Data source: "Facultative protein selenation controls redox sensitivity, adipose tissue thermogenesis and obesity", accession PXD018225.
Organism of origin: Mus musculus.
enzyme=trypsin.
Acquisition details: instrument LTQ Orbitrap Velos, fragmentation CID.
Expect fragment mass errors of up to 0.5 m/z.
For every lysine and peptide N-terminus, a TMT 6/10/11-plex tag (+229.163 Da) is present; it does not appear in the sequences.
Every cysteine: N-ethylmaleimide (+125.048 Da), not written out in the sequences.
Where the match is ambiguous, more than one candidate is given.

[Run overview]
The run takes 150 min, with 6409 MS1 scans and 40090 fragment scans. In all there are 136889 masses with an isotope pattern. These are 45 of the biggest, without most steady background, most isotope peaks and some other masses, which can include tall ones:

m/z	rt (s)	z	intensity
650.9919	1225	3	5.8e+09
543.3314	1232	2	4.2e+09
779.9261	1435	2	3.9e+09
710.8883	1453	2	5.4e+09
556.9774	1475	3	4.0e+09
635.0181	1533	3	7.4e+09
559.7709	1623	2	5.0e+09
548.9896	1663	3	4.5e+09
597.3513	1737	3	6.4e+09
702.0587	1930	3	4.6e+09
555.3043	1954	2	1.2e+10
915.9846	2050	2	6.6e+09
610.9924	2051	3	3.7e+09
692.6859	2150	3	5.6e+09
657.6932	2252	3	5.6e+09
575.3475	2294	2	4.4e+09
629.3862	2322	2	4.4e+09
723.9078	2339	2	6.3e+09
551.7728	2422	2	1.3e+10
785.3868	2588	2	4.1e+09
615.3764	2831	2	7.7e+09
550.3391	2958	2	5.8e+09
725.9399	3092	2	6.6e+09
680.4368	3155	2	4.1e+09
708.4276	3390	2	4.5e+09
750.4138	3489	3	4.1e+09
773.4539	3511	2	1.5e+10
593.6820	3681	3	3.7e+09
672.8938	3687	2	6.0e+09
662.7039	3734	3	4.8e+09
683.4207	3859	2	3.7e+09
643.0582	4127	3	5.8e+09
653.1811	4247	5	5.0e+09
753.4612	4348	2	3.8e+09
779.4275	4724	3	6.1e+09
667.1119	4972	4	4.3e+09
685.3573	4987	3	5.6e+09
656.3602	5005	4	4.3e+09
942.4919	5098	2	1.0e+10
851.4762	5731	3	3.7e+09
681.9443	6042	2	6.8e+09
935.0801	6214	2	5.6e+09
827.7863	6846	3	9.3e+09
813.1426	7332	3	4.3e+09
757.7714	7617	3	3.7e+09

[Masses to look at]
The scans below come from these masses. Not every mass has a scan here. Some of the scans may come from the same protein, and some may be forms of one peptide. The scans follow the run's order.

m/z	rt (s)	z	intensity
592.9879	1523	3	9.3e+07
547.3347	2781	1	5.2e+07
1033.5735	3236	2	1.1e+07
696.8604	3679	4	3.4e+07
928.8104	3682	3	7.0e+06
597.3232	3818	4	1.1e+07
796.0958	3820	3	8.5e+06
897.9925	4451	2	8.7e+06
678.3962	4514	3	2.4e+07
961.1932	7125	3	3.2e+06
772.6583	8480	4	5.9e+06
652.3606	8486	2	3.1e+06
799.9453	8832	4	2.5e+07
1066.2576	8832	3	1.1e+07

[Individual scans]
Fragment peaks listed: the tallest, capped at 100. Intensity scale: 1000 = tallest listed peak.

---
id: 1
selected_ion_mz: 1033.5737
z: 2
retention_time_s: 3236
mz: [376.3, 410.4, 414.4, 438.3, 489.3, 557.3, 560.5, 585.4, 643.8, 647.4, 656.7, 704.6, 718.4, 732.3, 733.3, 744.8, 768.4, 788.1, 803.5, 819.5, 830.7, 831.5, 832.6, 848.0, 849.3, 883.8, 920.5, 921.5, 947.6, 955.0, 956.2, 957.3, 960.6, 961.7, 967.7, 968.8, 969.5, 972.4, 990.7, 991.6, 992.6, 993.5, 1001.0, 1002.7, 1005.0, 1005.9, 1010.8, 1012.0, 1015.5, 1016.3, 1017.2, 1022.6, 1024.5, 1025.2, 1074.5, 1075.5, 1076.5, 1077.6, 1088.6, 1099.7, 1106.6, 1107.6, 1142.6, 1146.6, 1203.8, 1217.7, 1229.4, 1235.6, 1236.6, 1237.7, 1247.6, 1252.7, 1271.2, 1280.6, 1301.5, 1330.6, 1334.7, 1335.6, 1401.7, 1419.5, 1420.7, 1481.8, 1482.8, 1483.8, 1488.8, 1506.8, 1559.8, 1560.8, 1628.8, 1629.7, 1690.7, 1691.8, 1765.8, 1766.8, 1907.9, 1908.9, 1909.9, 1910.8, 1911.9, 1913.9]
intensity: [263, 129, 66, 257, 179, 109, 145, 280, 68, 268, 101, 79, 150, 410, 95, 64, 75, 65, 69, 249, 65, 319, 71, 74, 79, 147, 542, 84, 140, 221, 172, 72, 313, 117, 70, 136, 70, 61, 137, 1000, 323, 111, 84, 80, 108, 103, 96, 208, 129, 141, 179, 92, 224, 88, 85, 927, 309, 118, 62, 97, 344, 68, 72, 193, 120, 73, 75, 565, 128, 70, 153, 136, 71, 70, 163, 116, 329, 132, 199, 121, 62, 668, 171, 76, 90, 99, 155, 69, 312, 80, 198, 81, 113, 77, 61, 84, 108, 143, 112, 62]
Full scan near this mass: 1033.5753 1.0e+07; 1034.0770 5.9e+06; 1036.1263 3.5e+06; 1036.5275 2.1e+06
Call: AHFFVEDATTASALK - 0.99
Marked peaks:
376.3  y1+
438.3  b2+
489.3  y2+
557.3  a3+
560.5  y3+
585.4  b3+
647.4  y4+
718.4  y5+
732.3  b4+
733.3  b4+ 13C
803.5  a5+
819.5  y6+
831.5  b5+
832.6  b5+ 13C
920.5  y7+
921.5  y7+ 13C
960.6  b6+
961.7  b6+ 13C
991.6  y8+
992.6  y8+ 13C
1024.5  p-H2O++
1075.5  b7+
1076.5  b7+ 13C
1088.6  y9-H2O+
1106.6  y9+
1107.6  y9+ 13C
1146.6  b8+
1217.7  y10-H2O+
1235.6  y10+
1236.6  y10+ 13C
1247.6  b9+
1330.6  b10-H2O+
1334.7  y11+
1335.6  y11+ 13C
1401.7  b11-H2O+
1419.5  b11+
1420.7  b11+ 13C
1481.8  y12+
1482.8  y12+ 13C
1488.8  b12-H2O+
1506.8  b12+
1559.8  b13-H2O+
1560.8  b13-H2O+ 13C
1628.8  y13+
1629.7  y13+ 13C
1690.7  b14+
1691.8  b14+ 13C
1765.8  y14+
1766.8  y14+ 13C

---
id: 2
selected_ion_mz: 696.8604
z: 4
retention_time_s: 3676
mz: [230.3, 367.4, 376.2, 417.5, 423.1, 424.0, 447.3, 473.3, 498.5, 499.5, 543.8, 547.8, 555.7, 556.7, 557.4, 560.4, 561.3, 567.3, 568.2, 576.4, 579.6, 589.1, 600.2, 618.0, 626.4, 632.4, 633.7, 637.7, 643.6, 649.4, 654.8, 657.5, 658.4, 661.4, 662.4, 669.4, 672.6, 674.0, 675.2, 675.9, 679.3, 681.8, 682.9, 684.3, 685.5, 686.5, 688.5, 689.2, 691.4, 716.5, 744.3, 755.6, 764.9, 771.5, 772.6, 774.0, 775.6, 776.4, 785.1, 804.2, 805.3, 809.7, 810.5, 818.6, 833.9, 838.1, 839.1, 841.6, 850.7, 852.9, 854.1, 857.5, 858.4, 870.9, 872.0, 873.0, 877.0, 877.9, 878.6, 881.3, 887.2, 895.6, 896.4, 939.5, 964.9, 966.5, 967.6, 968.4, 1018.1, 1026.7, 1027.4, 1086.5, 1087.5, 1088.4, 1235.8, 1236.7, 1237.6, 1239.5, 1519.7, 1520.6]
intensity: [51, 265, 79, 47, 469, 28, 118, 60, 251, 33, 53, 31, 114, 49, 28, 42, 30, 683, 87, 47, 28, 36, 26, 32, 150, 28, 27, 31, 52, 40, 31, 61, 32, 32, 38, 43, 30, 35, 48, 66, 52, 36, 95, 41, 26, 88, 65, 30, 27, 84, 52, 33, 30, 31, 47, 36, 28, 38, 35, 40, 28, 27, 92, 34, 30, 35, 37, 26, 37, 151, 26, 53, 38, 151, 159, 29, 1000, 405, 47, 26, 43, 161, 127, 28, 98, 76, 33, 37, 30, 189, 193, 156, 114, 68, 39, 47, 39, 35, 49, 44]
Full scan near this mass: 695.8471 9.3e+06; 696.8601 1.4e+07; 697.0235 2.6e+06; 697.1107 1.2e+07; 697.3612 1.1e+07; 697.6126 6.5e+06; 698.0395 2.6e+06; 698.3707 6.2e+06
Call: GAGCTINDMWDRDFDKK - 0.99
Marked peaks:
367.4  y2++
376.2  y1+
498.5  y4++
555.7  y5++
567.3  y9+++
716.5  y2-NH3+ or a5+
744.3  b5+
857.5  b6+
895.6  b13++
964.9  y11++
1026.7  b15++
1086.5  b8+
1087.5  b8+ 13C

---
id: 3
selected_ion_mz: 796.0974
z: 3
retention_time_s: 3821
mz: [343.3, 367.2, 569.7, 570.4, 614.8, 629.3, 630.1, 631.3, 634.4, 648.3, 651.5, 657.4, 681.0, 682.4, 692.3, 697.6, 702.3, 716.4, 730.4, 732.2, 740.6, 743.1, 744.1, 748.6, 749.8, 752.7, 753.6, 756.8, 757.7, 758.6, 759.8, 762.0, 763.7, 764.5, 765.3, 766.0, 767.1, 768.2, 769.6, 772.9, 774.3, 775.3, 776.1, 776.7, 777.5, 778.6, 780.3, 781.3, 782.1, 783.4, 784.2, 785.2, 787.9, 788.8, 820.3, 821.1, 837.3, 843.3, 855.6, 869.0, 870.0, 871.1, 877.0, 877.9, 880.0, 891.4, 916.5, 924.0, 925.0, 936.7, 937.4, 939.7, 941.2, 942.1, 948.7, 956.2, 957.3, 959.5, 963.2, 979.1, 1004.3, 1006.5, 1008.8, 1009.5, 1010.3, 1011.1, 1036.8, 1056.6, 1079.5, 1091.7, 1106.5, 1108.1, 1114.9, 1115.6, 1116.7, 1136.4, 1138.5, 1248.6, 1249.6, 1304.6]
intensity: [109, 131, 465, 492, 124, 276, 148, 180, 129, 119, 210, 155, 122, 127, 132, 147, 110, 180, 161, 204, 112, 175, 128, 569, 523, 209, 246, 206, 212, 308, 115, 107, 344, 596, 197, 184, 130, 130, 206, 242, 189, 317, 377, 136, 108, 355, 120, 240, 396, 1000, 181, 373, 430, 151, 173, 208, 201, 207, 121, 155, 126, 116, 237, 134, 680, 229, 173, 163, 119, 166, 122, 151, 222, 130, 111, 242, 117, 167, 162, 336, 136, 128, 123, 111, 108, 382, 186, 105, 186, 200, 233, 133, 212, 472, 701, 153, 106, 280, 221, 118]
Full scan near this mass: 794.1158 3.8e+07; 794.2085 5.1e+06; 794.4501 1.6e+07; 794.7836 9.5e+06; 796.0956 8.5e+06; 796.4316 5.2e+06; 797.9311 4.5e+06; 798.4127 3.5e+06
Call: HFDFDLEDFKGNSK - 0.90
Marked peaks:
367.2  b1+
629.3  b3+
630.1  b3+ 13C
634.4  y4+
748.6  y9++
877.0  b10++
891.4  b5+
1248.6  b8+
1249.6  b8+ 13C

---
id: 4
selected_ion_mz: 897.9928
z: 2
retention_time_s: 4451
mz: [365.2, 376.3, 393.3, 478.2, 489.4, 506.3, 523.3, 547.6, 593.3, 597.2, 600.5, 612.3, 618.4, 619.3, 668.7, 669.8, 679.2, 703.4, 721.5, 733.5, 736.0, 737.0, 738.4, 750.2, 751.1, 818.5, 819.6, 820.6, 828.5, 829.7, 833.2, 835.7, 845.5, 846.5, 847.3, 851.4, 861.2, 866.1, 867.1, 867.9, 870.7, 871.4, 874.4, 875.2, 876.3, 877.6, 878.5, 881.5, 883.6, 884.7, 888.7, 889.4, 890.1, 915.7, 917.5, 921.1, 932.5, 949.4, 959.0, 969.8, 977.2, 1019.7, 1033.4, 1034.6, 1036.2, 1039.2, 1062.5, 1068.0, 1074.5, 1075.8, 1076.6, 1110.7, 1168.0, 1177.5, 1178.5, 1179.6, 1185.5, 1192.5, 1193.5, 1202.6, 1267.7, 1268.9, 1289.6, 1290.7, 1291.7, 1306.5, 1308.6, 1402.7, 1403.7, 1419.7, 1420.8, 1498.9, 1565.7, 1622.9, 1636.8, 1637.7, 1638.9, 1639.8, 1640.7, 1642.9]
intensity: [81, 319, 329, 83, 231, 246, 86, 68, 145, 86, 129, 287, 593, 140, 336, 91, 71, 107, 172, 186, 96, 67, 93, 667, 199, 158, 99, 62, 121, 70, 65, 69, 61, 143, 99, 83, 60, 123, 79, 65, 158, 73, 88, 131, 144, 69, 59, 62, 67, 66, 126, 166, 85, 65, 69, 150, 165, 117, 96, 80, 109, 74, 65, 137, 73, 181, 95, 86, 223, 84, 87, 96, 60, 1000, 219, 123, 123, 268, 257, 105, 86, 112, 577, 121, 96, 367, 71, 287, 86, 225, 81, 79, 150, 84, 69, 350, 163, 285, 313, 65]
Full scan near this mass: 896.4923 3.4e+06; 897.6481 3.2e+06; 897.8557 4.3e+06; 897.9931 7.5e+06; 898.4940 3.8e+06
Call: YISQCIDEIK - 0.99
Marked peaks:
365.2  a1+
376.3  y1+
393.3  b1+
489.4  y2+
506.3  b2+
593.3  b3+
618.4  y3+
619.3  y3+ 13C
703.4  b4-H2O+
721.5  b4+
733.5  y4+
828.5  y5-H2O+
829.7  y5-H2O+ 13C
846.5  y5+
847.3  y5+ 13C
932.5  b5-NH3+
949.4  b5+
1062.5  b6+
1074.5  y6+
1177.5  b7+
1178.5  b7+ 13C
1202.6  y7+
1289.6  y8+
1290.7  y8+ 13C
1306.5  b8+
1402.7  y9+
1403.7  y9+ 13C
1419.7  b9+
1420.8  b9+ 13C

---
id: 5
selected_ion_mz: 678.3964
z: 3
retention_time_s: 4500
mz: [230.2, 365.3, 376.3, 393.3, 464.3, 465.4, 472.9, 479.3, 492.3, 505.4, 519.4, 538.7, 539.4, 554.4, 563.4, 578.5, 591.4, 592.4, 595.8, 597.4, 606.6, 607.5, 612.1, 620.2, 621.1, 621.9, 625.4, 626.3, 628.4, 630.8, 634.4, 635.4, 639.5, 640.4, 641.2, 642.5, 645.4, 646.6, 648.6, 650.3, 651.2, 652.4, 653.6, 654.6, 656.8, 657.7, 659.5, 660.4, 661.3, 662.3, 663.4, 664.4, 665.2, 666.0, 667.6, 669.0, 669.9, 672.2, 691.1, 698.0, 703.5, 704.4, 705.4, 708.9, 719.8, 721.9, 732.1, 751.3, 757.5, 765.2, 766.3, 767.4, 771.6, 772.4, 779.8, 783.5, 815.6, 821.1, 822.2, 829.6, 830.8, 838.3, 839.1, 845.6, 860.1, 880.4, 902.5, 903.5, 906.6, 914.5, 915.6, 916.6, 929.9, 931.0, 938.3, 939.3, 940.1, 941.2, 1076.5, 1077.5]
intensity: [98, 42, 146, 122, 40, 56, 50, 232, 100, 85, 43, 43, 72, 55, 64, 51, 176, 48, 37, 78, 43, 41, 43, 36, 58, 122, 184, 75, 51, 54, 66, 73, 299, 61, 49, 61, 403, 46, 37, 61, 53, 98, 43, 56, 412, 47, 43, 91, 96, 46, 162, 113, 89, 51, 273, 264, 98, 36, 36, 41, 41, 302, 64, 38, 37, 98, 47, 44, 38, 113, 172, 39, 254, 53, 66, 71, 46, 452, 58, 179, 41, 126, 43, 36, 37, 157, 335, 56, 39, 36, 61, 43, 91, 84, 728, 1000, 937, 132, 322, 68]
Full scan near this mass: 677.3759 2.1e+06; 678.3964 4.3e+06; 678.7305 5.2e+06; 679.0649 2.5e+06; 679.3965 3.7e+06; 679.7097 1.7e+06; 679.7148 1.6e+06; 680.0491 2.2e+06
Call: YVVLPRPVCFEK - 0.99
Marked peaks:
365.3  a1+
376.3  y1+
393.3  b1+
464.3  a2+
479.3  b6++
492.3  b2+
505.4  y2+
563.4  a3+
591.4  b3+
592.4  b3+ 13C
634.4  y3-H2O+
635.4  y3-NH3+
652.4  y3+
704.4  b4+
705.4  b4+ 13C
721.9  y9++
765.2  b10++
771.6  y10++
821.1  y11++
829.6  b11++
880.4  y4+
1076.5  y6+
1077.5  y6+ 13C

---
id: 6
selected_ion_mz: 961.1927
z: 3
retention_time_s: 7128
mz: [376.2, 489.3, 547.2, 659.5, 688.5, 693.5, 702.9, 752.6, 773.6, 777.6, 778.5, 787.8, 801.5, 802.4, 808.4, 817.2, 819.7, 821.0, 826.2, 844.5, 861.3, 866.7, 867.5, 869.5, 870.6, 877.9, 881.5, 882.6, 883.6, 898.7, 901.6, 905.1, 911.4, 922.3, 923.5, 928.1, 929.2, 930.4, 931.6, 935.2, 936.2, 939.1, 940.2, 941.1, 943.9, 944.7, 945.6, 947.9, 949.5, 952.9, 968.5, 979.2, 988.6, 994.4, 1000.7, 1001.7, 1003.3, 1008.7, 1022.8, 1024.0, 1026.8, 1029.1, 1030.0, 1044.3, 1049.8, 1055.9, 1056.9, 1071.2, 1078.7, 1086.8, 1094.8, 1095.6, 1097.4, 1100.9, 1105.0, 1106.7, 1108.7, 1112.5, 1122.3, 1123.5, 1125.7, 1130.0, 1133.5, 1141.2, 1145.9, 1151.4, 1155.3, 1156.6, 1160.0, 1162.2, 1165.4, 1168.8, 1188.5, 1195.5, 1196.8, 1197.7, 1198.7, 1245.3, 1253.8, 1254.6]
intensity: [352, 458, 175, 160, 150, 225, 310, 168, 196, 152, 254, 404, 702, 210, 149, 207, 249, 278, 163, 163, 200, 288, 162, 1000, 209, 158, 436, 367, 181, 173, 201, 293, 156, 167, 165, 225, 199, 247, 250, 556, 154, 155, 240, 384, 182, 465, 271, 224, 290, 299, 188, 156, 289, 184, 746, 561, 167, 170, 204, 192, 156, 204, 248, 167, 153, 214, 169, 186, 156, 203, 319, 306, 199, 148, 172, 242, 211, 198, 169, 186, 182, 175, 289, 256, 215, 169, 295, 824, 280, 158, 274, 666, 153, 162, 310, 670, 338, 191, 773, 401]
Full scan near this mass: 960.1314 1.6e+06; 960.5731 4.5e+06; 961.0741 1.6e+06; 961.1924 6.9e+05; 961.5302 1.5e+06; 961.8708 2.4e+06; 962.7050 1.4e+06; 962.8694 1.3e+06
Call: unknown

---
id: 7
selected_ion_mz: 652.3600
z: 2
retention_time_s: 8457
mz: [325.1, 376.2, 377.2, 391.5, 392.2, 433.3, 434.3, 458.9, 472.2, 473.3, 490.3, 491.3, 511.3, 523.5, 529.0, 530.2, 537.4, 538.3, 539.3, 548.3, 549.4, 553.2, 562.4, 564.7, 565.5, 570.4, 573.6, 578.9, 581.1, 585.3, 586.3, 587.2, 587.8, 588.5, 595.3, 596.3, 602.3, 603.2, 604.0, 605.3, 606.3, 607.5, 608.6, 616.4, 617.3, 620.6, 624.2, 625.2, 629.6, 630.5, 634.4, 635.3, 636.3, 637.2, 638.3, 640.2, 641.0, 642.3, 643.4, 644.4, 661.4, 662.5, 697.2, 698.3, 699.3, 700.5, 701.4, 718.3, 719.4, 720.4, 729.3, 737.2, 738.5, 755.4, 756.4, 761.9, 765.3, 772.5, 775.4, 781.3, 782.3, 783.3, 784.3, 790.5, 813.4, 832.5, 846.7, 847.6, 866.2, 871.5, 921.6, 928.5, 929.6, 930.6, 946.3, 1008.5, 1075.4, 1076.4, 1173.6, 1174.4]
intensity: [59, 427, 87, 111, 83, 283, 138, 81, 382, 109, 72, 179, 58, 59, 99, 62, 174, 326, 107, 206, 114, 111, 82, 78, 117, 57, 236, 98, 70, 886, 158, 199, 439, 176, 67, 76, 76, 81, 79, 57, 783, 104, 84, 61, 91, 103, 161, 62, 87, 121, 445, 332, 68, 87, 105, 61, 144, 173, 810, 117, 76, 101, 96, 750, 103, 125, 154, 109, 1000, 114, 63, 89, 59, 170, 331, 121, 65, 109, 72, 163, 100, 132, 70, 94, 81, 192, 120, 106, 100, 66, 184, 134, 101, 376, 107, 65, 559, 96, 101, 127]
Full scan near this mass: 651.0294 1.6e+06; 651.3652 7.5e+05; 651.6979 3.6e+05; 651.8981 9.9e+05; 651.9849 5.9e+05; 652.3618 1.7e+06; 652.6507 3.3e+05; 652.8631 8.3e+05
Call: no confident match

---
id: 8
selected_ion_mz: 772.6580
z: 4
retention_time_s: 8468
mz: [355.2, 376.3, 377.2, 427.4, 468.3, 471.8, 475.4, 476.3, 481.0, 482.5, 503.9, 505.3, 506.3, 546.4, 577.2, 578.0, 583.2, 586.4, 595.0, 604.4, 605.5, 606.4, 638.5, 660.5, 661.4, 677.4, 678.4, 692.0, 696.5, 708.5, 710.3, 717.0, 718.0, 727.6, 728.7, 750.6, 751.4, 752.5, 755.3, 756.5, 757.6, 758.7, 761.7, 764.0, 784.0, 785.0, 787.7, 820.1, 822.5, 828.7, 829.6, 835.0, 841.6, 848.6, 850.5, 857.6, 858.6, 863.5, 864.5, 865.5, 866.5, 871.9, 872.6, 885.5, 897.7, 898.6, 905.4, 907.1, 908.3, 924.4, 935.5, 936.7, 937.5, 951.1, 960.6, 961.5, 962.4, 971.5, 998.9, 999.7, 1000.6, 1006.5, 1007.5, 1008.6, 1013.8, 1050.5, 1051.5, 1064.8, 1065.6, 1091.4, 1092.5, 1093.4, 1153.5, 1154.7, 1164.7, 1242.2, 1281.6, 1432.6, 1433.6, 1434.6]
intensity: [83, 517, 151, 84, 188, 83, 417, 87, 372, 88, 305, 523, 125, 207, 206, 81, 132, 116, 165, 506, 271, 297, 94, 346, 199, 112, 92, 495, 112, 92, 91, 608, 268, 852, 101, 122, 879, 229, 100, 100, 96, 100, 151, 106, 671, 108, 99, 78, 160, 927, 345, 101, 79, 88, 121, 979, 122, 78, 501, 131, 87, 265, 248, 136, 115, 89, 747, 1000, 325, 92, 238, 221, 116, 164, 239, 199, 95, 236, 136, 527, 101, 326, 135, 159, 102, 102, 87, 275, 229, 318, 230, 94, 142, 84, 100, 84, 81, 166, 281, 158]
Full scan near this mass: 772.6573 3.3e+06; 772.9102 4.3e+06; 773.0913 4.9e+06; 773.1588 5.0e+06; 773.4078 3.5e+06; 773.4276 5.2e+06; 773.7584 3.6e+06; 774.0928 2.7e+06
Call: VYCENQPMLPIGLSDIPGEAMVK - 0.99
Marked peaks:
376.3  y1+
377.2  y1+ 13C
475.4  y2+
476.3  y2+ 13C
481.0  y7++
595.0  y9++ or b7++
606.4  y3+
638.5  y10++
677.4  y4+
828.7  y14++
841.6  b12-H2O++
850.5  b12++
863.5  y6+
907.1  b13++
960.6  y7+
1064.8  b16++
1091.4  b6+
1092.5  b6+ 13C
1432.6  b9+

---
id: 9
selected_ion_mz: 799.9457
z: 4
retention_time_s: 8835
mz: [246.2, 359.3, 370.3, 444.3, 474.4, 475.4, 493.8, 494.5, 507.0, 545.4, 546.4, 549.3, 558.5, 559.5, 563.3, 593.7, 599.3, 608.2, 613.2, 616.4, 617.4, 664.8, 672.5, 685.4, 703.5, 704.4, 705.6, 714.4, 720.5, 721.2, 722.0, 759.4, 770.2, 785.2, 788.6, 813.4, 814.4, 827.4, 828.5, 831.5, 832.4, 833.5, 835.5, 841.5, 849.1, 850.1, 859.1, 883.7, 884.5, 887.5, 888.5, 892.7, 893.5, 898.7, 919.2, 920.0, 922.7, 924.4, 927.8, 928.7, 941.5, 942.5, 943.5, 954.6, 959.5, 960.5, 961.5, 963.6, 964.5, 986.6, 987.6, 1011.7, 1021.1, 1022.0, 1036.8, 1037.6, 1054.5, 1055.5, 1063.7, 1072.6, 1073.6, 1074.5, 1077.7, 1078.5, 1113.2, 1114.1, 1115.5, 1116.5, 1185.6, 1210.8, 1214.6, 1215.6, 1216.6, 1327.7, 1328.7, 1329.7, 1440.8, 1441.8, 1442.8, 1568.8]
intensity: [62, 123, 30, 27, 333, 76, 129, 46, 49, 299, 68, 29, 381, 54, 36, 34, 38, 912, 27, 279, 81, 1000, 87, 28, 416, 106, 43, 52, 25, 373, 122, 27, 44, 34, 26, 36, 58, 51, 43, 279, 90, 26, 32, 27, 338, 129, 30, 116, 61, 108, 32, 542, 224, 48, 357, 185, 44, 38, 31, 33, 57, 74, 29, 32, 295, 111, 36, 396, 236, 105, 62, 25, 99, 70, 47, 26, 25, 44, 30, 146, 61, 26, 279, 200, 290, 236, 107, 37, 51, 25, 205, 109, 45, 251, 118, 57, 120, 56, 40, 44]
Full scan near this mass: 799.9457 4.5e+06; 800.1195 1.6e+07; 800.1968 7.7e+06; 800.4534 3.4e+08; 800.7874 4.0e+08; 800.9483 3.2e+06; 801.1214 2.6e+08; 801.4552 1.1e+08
Call: VETLSQVEVILQQSAADIARAELLLEE - 0.90
Marked peaks:
493.8  b7++
558.5  b8++
616.4  y5+
617.4  y5+ 13C
672.5  b4+
721.2  b11++
759.4  b5+
849.1  b13++
883.7  b14-H2O++
887.5  b6+
888.5  b6+ 13C
892.7  b14++
919.2  b15-H2O++
963.6  b16++
986.6  b7+
987.6  b7+ 13C
1021.1  b17++
1077.7  b18++
1113.2  b19++
1115.5  b8+
1116.5  b8+ 13C
1214.6  b9+
1215.6  b9+ 13C
1327.7  b10+
1328.7  b10+ 13C
1440.8  b11+
1441.8  b11+ 13C
1568.8  b12+

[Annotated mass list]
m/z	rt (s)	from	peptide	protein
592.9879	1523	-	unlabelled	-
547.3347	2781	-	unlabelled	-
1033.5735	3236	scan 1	AHFFVEDATTASALK	Nxf1
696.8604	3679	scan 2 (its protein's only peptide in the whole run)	GAGCTINDMWDRDFDKK	Coq2 (rests on one peptide)
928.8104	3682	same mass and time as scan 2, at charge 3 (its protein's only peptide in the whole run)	GAGCTINDMWDRDFDKK	Coq2 (rests on one peptide)
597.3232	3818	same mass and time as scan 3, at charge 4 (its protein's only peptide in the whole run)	HFDFDLEDFKGNSK	Nipbl (rests on one peptide)
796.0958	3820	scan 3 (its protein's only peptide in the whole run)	HFDFDLEDFKGNSK	Nipbl (rests on one peptide)
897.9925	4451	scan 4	YISQCIDEIK	Ap3d1
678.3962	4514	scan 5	YVVLPRPVCFEK	Lamb1
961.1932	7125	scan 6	unlabelled	-
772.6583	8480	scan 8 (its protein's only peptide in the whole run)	VYCENQPMLPIGLSDIPGEAMVK	Csnk2b (rests on one peptide)
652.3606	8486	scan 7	unlabelled	-
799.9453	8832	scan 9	VETLSQVEVILQQSAADIARAELLLEE	Lamb1
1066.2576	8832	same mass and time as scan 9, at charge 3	VETLSQVEVILQQSAADIARAELLLEE	Lamb1

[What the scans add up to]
- Scans 5 and 9: 2 peptides of Laminin subunit beta-1 (Lamb1, P02469). These scans cover residues 663-674 and 1551-1577 of its 1786 residues.